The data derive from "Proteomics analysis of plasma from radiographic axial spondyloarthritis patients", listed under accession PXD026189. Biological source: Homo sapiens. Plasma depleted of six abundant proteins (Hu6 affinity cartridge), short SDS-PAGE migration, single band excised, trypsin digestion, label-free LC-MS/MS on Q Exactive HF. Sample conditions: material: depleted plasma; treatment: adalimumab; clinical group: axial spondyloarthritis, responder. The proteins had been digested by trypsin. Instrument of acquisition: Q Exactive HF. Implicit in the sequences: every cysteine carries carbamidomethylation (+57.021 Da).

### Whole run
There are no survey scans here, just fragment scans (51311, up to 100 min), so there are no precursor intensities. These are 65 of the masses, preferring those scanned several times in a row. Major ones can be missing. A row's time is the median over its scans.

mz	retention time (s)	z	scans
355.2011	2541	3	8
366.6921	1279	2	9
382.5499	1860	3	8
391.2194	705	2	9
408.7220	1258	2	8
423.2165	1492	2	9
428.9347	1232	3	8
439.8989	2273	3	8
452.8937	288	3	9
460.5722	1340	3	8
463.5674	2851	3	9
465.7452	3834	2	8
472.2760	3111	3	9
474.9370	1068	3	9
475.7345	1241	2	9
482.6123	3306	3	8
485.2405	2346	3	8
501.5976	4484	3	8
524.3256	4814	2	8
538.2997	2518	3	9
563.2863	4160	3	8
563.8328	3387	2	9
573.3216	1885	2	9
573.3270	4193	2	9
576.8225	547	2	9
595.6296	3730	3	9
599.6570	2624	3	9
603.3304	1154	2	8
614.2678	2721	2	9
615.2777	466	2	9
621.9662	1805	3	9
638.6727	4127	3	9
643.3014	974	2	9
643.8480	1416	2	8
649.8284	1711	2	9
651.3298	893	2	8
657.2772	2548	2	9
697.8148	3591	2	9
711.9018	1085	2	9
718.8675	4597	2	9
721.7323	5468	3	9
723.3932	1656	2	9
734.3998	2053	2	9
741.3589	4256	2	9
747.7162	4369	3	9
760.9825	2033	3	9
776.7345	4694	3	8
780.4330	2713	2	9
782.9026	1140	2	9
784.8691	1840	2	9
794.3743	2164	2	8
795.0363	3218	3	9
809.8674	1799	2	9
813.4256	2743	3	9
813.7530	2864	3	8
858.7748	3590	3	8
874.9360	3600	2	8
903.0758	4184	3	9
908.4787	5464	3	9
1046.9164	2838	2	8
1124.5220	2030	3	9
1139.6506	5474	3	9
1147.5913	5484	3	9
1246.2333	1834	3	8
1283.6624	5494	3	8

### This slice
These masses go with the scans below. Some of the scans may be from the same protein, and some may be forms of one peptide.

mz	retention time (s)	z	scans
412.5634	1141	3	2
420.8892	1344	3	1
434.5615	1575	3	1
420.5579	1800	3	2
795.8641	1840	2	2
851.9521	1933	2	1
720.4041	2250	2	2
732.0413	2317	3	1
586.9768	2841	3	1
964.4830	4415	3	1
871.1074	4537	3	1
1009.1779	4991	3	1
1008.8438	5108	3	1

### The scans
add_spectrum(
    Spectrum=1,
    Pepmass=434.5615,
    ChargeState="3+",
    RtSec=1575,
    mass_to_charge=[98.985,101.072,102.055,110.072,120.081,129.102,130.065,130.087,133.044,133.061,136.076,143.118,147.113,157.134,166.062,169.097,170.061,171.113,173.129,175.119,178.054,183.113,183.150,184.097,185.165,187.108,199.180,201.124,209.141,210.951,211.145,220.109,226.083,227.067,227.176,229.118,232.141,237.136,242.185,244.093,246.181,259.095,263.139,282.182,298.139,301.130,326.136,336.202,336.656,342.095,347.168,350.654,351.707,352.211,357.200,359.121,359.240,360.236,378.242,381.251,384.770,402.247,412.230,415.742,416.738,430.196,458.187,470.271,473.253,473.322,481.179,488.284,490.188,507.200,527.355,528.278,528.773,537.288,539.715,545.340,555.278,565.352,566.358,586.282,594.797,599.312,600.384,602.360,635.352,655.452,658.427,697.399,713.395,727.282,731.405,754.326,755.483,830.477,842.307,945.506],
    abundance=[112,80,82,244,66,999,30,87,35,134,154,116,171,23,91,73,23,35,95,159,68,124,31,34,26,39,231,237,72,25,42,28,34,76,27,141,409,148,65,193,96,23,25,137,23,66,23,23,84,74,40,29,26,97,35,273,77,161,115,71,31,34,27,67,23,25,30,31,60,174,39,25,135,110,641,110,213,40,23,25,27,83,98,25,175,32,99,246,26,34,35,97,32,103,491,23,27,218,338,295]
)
Call: IDQN[+0.9840]VEELKGR, high, 98%
Fragment assignments: 101.072 -> imm Q; 102.055 -> imm E; 175.119 -> y1; 201.124 -> a2; 229.118 -> b2; 232.141 -> y2; 357.200 -> y6-H2O++; 359.121 -> internal DQN[+0.9840]; 360.236 -> y3; 415.742 -> y7++; 458.187 -> internal DQN[+0.9840]V; 473.253 -> y8++; 473.322 -> y4; 528.278 -> y9-H2O++; 528.773 -> y9-NH3++; 537.288 -> y9++; 555.278 -> b10-H2O++; 586.282 -> y10-NH3++; 594.797 -> y10++; 602.360 -> y5; 713.395 -> y6-H2O; 731.405 -> y6; 830.477 -> y7; 945.506 -> y8

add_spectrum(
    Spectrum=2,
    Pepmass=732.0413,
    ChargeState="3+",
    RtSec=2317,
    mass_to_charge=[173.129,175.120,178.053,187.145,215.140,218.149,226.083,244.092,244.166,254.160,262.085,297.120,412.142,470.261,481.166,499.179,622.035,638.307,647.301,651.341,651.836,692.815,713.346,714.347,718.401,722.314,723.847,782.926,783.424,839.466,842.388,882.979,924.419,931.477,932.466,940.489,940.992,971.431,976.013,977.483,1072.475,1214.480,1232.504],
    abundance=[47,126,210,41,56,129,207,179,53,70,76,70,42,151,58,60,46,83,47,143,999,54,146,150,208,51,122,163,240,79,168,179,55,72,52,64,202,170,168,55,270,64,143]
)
Call: ENADSLQ[+0.9840]ASLRPHADELKAK, fairly high, 90%
Fragment assignments: 218.149 -> y2; 226.083 -> b2-H2O; 244.092 -> b2; 297.120 -> b3-H2O; 412.142 -> b4-H2O; 499.179 -> b5-H2O; 718.401 -> y13++; 782.926 -> y14++; 783.424 -> y14++ isotope; 839.466 -> y15++; 882.979 -> y16++; 940.489 -> y17++; 976.013 -> y18++

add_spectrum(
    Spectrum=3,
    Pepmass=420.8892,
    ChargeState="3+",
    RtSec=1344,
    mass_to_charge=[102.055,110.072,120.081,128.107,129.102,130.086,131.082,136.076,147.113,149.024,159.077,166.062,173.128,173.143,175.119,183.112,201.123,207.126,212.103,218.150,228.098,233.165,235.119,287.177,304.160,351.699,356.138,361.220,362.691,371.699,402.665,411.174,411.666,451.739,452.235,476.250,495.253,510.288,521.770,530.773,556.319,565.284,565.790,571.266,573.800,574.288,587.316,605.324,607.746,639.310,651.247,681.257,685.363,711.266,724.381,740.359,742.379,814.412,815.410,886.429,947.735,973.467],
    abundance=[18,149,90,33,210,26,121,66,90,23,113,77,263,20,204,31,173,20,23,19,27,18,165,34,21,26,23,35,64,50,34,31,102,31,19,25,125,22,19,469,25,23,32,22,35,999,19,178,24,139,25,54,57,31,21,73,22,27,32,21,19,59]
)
Call: ISASAEELRQ[+0.9840]R, high, 99%
Fragment assignments: 102.055 -> imm E; 131.082 -> internal SA-CO; 159.077 -> internal SA; 173.128 -> a2; 175.119 -> y1; 183.112 -> b2-H2O; 201.123 -> b2; 287.177 -> y4++; 304.160 -> y2; 351.699 -> y5++; 451.739 -> y7++; 495.253 -> y8++; 521.770 -> y9-H2O++; 530.773 -> y9++; 556.319 -> y4-NH3; 565.284 -> y10-H2O++; 565.790 -> y10-H2O++ isotope; 574.288 -> y10++; 685.363 -> y5-NH3; 814.412 -> y6-NH3

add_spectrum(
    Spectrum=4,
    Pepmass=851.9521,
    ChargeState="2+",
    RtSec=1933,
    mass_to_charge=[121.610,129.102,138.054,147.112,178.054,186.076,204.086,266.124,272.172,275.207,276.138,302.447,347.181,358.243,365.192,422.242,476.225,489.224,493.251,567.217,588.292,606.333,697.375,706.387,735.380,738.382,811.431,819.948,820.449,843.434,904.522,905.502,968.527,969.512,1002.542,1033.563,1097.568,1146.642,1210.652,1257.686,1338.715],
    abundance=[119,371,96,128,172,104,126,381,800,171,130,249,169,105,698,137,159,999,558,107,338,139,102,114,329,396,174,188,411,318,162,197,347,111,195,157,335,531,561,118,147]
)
Call: LNHQLEGLTFQM[+15.9949]KK, high, 99%
Fragment assignments: 129.102 -> y1-H2O; 147.112 -> y1; 266.124 -> internal HQ; 275.207 -> y2; 276.138 -> internal M[+15.9949]K; 347.181 -> b3-H2O; 358.243 -> y3-CH4SO; 365.192 -> b3; 422.242 -> y3; 476.225 -> b4-NH3; 493.251 -> b4; 606.333 -> b5; 697.375 -> y5; 706.387 -> y12-CH4SO++; 735.380 -> b6; 738.382 -> y12++; 819.948 -> p-CH4SO++; 843.434 -> p-NH3++; 904.522 -> y8-CH4SO; 905.502 -> b8; 968.527 -> y8; 1033.563 -> y9-CH4SO; 1097.568 -> y9; 1210.652 -> y10; 1338.715 -> y11

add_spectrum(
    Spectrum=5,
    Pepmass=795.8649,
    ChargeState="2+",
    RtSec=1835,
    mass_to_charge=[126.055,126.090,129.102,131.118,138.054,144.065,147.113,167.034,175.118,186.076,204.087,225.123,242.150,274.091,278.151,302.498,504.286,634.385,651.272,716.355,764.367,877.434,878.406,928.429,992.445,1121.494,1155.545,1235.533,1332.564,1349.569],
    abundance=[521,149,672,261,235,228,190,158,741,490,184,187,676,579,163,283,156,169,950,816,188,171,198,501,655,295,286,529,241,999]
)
Call: LQNNENN[+0.9840]ISCVER, very low, 30% / LQNNEN[+0.9840]NISCVER, very low, 10%
Localization is not certain.
Fragment assignments, taking the likeliest candidate: 175.118 -> y1; 225.123 -> b2-NH3; 242.150 -> b2; 878.406 -> y7; 992.445 -> y8; 1121.494 -> y9; 1235.533 -> y10; 1332.564 -> y11-NH3; 1349.569 -> y11

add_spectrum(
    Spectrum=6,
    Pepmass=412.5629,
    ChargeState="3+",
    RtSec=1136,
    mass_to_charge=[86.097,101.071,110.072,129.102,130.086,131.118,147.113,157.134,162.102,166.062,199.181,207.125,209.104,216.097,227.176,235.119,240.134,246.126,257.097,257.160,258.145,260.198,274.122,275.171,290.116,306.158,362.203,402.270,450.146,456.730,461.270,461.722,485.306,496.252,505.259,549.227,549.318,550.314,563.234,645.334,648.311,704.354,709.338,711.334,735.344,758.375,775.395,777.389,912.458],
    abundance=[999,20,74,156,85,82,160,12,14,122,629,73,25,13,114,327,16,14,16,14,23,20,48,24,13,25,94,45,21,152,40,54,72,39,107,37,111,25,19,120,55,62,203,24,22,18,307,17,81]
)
Call: LLPHANEVSQK, high, 99%
Fragment assignments: 86.097 -> imm L/I; 101.071 -> imm Q; 110.072 -> imm H; 129.102 -> y1-H2O; 130.086 -> y1-NH3; 147.113 -> y1; 199.181 -> a2; 207.125 -> internal PH-CO; 209.104 -> internal HA; 216.097 -> internal SQ; 227.176 -> b2; 235.119 -> internal PH; 257.160 -> y2-H2O; 258.145 -> y2-NH3; 275.171 -> y2; 306.158 -> internal PHA; 362.203 -> y3; 456.730 -> y8++; 461.270 -> y4; 496.252 -> y9-H2O++; 505.259 -> y9++; 648.311 -> internal PHANEV; 704.354 -> y6; 758.375 -> b7-NH3; 775.395 -> b7; 912.458 -> y8

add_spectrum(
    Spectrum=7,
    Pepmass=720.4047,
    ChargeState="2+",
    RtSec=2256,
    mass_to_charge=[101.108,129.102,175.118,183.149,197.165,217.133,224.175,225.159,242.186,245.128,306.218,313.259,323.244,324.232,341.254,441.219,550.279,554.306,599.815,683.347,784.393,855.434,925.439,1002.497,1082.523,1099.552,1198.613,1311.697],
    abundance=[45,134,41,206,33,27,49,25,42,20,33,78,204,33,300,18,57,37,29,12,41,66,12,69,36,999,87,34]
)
Call: KLVPFATELHER, high, 99%
Fragment assignments: 101.108 -> a1; 175.118 -> y1; 217.133 -> internal PF-CO; 224.175 -> b2-H2O; 225.159 -> b2-NH3; 242.186 -> b2; 245.128 -> internal PF; 313.259 -> a3; 323.244 -> b3-H2O; 341.254 -> b3; 441.219 -> y3; 550.279 -> y9++; 554.306 -> y4; 599.815 -> y10++; 683.347 -> y5; 784.393 -> y6; 855.434 -> y7; 1002.497 -> y8; 1082.523 -> y9-NH3; 1099.552 -> y9; 1198.613 -> y10; 1311.697 -> y11

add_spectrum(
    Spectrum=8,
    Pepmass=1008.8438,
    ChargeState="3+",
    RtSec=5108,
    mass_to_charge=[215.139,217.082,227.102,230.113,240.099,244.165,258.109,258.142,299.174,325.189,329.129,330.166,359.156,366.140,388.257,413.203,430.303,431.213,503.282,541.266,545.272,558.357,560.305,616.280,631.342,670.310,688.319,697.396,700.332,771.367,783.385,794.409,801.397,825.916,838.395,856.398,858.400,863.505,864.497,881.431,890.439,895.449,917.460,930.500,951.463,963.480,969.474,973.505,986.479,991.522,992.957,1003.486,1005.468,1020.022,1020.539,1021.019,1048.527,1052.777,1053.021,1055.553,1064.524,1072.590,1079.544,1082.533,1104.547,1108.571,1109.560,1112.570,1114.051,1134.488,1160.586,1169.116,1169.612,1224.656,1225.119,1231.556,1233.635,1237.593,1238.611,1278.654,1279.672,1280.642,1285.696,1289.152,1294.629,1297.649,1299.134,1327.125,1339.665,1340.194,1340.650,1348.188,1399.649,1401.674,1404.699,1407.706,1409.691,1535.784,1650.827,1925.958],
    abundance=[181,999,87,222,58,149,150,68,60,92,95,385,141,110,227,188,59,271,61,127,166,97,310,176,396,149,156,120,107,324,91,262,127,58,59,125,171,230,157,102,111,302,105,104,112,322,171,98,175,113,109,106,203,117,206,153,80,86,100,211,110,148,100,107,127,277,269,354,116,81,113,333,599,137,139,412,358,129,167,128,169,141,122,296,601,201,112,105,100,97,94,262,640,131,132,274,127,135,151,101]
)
Call: SELTQQ[+0.9840]LNALFQDKLGEVNTYAGDLQK, high, 98%
Fragment assignments: 215.139 -> internal LT; 217.082 -> b2; 230.113 -> internal TQ; 258.109 -> internal QQ[+0.9840]; 258.142 -> y2-NH3; 299.174 -> internal LNA; 330.166 -> b3; 359.156 -> internal TQQ[+0.9840]; 388.257 -> y3; 413.203 -> b4-H2O; 431.213 -> b4; 503.282 -> y4; 541.266 -> b5-H2O; 560.305 -> y5; 631.342 -> y6; 670.310 -> b6-H2O; 688.319 -> b6; 783.385 -> b7-H2O; 794.409 -> y7; 801.397 -> b7; 825.916 -> y15++; 881.431 -> y16-NH3++; 895.449 -> y8; 963.480 -> y17++; 986.479 -> b9; 1020.022 -> y18++; 1055.553 -> y19++; 1082.533 -> b10-NH3; 1108.571 -> y10; 1112.570 -> y20++; 1160.586 -> y21-NH3++; 1169.116 -> y21++; 1169.612 -> y21++ isotope; 1225.119 -> y22-NH3++; 1233.635 -> y22++; 1237.593 -> y11; 1289.152 -> y23-NH3++; 1294.629 -> y12; 1297.649 -> y23++; 1339.665 -> y24-NH3++; 1348.188 -> y24++; 1404.699 -> y25++; 1407.706 -> y13; 1535.784 -> y14; 1650.827 -> y15; 1925.958 -> y17

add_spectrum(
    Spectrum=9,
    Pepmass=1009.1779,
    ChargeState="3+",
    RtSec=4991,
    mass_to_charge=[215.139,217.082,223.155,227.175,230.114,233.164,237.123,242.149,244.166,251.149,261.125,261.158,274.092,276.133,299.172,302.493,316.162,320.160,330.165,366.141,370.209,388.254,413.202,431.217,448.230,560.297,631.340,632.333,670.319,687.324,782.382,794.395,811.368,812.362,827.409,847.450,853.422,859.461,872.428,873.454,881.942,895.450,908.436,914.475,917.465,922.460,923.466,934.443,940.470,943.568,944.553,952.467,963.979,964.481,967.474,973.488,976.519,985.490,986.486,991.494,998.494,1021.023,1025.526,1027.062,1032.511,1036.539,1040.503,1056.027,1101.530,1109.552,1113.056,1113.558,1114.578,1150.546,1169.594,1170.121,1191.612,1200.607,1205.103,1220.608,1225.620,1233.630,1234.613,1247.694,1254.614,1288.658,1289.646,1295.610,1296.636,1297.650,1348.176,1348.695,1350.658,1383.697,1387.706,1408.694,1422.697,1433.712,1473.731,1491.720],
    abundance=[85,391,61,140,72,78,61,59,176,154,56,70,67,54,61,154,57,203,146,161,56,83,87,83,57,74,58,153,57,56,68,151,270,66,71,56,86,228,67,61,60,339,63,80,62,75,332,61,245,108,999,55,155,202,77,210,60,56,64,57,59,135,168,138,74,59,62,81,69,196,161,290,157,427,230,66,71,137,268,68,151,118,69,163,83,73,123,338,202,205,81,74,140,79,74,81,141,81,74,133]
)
Call: SELTQQLNALFQDKLGEVN[+0.9840]TYAGDLQK with an M+1 precursor, fairly high, 90%
Fragment assignments: 217.082 -> b2; 299.172 -> internal LNA; 330.165 -> b3; 370.209 -> internal QQL; 388.254 -> y3; 413.202 -> b4-H2O; 431.217 -> b4; 448.230 -> y8++; 560.297 -> y5; 631.340 -> y6; 687.324 -> b6; 794.395 -> y7; 881.942 -> y16-NH3++; 895.450 -> y8; 963.979 -> y17++; 964.481 -> y17++ isotope; 967.474 -> b9-H2O; 985.490 -> b9; 986.486 -> b9 isotope; 1056.027 -> y19++; 1109.552 -> y10; 1113.056 -> y20++; 1113.558 -> y20++ isotope; 1169.594 -> y21++; 1233.630 -> y22++; 1288.658 -> y23-H2O++; 1295.610 -> y12; 1297.650 -> y23++; 1348.176 -> y24++; 1408.694 -> y13

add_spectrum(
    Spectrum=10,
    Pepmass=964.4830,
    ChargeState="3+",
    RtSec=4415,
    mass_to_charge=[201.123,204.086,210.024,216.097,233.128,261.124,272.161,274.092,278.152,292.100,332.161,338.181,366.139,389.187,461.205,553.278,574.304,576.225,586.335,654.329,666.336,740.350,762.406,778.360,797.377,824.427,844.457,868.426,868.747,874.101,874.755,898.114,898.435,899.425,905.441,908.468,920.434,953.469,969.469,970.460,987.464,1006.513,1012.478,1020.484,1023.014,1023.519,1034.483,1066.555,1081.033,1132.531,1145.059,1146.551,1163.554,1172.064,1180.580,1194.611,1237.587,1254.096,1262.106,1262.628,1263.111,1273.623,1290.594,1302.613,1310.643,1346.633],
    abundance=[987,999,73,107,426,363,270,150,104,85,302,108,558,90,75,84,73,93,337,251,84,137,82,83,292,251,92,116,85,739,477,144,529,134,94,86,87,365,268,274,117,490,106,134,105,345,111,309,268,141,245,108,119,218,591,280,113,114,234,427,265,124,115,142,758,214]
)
Call: SLAPYAQDTQ[+0.9840]EKLNHQLEGLTFQMK, medium, 65% / SLAPYAQDTQEKLN[+0.9840]HQLEGLTFQMK, very low, 30%
Localization is not certain.
Fragment assignments, taking the likeliest candidate: 201.123 -> b2; 261.124 -> y2-NH3; 272.161 -> b3; 278.152 -> y2; 332.161 -> internal APY; 389.187 -> y3-NH3; 553.278 -> y4; 654.329 -> y5; 666.336 -> y11++; 824.427 -> y7; 908.468 -> y15++; 953.469 -> y8; 1023.519 -> y17++; 1034.483 -> b18++; 1066.555 -> y9; 1081.033 -> y18++; 1145.059 -> y19++; 1172.064 -> y20-NH3++; 1180.580 -> y20++; 1194.611 -> y10; 1262.106 -> y21++; 1310.643 -> y22++

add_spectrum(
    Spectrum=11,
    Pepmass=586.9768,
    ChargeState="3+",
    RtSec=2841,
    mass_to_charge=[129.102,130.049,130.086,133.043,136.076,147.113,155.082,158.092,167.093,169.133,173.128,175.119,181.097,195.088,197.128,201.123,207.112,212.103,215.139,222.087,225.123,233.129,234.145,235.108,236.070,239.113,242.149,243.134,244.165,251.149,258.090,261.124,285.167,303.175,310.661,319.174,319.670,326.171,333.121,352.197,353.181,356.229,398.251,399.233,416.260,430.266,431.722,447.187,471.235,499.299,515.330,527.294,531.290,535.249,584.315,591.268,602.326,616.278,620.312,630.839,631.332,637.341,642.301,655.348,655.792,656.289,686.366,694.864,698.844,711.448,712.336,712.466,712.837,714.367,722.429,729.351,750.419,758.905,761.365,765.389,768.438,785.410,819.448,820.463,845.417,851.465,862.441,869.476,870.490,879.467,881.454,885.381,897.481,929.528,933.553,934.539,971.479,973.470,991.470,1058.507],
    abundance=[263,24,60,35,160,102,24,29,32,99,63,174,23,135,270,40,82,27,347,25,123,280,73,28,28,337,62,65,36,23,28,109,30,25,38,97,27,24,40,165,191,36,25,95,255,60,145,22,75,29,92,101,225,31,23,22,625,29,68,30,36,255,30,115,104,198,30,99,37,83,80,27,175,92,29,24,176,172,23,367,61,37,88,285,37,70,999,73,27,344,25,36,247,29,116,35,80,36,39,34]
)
Call: ELQQRLEPYADQLR, high, 99%
Fragment assignments: 136.076 -> imm Y; 158.092 -> y1-NH3; 175.119 -> y1; 207.112 -> internal YA-CO; 215.139 -> a2; 225.123 -> b2-H2O; 233.129 -> internal PY-CO; 235.108 -> internal YA; 242.149 -> internal LQ; 243.134 -> b2; 261.124 -> internal PY; 285.167 -> internal QR; 319.174 -> b5-H2O++; 319.670 -> b5-NH3++; 353.181 -> b3-H2O; 398.251 -> y3-H2O; 399.233 -> y3-NH3; 416.260 -> y3; 431.722 -> y7++; 447.187 -> internal PYAD; 527.294 -> internal QRLE; 531.290 -> y4; 584.315 -> y5-H2O; 602.326 -> y5; 630.839 -> y10++; 637.341 -> b5-H2O; 655.348 -> b5; 686.366 -> y11-NH3++; 694.864 -> y11++; 750.419 -> b6-H2O; 758.905 -> y12++; 765.389 -> y6; 768.438 -> b6; 845.417 -> y7-NH3; 862.441 -> y7; 879.467 -> b7-H2O; 897.481 -> b7; 973.470 -> y8-H2O; 991.470 -> y8

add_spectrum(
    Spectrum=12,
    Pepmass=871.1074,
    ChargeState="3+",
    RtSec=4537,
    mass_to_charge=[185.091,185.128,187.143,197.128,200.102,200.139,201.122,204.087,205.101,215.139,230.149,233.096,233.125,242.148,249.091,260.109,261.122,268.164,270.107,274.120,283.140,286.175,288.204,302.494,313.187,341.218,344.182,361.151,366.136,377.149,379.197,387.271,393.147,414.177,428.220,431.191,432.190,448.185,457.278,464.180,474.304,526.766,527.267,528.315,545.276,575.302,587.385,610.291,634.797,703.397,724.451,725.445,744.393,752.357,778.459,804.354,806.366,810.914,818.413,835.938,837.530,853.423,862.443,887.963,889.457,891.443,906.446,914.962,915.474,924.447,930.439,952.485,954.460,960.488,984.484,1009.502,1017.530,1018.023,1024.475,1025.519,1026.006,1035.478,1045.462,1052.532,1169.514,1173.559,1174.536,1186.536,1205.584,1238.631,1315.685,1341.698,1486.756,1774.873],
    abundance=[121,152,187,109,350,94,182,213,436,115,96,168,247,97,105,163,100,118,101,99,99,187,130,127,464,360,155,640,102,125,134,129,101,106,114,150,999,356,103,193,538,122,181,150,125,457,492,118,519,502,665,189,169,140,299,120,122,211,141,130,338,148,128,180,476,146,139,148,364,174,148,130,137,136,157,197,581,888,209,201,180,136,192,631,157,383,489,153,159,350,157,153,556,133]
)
Call: no reliable match

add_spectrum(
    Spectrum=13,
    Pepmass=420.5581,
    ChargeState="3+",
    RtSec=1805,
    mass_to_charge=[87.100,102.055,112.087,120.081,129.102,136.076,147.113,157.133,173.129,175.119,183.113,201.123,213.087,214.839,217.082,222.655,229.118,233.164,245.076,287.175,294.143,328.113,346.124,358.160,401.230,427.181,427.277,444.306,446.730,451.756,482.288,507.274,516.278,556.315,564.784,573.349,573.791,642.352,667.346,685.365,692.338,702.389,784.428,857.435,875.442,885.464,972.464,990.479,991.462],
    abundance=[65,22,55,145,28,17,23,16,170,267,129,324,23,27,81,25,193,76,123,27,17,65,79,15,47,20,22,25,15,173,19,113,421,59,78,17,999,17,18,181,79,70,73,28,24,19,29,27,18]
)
Call: IDQ[+0.9840]TVEELRR, high, 99%
Fragment assignments: 102.055 -> imm E; 112.087 -> imm R-NH3; 175.119 -> y1; 201.123 -> a2; 217.082 -> internal DQ[+0.9840]-CO; 222.655 -> y3++; 229.118 -> b2; 245.076 -> internal DQ[+0.9840]; 287.175 -> y4++; 328.113 -> internal DQ[+0.9840]T-H2O; 346.124 -> internal DQ[+0.9840]T; 358.160 -> b3; 401.230 -> y6++; 427.277 -> y3-NH3; 444.306 -> y3; 451.756 -> y7++; 507.274 -> y8-H2O++; 516.278 -> y8++; 556.315 -> y4-NH3; 564.784 -> y9-H2O++; 573.349 -> y4; 573.791 -> y9++; 685.365 -> y5-NH3; 702.389 -> y5; 784.428 -> y6-NH3

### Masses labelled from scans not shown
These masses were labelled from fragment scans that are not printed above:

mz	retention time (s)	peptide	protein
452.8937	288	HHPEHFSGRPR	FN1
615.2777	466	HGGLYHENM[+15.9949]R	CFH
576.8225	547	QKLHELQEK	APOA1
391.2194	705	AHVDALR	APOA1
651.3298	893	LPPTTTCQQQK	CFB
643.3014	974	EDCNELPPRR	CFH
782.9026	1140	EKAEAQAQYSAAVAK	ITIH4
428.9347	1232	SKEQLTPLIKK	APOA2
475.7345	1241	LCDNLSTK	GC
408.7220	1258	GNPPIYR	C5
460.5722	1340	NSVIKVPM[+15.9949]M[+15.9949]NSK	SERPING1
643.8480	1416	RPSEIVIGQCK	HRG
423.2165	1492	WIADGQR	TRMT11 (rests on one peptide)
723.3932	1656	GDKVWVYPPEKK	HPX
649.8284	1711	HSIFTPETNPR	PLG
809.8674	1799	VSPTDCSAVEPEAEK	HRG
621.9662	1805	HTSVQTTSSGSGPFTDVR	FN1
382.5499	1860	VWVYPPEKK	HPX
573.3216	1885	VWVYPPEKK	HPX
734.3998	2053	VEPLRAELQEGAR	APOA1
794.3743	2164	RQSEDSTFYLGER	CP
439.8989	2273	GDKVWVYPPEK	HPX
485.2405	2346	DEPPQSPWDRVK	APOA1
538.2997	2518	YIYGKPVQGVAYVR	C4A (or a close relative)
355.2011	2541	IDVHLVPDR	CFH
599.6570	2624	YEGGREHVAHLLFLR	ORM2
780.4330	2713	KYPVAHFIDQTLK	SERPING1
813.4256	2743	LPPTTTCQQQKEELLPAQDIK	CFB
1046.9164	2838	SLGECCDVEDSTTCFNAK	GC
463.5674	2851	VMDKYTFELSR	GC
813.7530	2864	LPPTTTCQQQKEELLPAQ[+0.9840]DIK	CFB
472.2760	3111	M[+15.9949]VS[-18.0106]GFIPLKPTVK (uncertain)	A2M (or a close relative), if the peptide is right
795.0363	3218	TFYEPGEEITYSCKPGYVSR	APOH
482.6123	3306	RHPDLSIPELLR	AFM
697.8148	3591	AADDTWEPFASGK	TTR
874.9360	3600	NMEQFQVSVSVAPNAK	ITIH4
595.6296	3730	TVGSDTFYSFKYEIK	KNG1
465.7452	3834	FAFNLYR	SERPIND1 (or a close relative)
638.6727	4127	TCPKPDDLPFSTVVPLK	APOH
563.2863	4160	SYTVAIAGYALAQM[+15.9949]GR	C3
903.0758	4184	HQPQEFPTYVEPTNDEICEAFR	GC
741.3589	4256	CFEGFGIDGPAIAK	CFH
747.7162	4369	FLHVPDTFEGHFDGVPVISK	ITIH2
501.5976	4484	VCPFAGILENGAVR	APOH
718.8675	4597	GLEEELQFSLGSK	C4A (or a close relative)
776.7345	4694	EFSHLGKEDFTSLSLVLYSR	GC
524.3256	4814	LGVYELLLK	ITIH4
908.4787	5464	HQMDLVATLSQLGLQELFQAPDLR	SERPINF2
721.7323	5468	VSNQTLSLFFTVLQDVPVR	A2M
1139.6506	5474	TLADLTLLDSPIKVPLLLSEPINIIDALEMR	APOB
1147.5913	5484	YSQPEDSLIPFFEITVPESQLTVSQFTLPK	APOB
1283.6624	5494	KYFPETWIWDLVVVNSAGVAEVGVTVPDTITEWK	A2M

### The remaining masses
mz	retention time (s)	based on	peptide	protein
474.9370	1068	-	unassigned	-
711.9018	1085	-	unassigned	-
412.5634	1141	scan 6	LLPHANEVSQK	APOA4
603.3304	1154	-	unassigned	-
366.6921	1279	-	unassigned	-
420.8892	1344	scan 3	ISASAEELRQ[+0.9840]R	APOA4
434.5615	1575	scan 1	IDQN[+0.9840]VEELKGR	APOA4
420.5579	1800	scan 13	IDQ[+0.9840]TVEELRR	APOA4
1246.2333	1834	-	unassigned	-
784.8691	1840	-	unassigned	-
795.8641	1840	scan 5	LQNNENN[+0.9840]ISCVER (only a guess)	CFHR1 (or a close relative), if the peptide is right
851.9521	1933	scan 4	LNHQLEGLTFQM[+15.9949]KK	APOA4
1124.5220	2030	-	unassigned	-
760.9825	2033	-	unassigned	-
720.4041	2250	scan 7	KLVPFATELHER	APOA4
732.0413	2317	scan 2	ENADSLQ[+0.9840]ASLRPHADELKAK	APOA4
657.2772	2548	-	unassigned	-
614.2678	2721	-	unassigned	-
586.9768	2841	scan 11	ELQQRLEPYADQLR	APOA4
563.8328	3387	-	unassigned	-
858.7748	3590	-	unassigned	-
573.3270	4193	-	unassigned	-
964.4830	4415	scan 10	SLAPYAQDTQ[+0.9840]EKLNHQLEGLTFQMK (site uncertain)	APOA4
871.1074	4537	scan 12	unassigned	-
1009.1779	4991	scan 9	SELTQQLNALFQDKLGEVN[+0.9840]TYAGDLQK with an M+1 precursor	APOA4
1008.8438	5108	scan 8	SELTQQ[+0.9840]LNALFQDKLGEVNTYAGDLQK	APOA4

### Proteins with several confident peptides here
- Scans 1, 2, 3, 4, 6, 7, 8, 9, 10, 11 and 13: 10 peptides of Apolipoprotein A-IV (APOA4, P06727). These scans cover residues 52-90, 113-123, 130-143, 170-200, 212-247 and 256-266 of its 396 residues.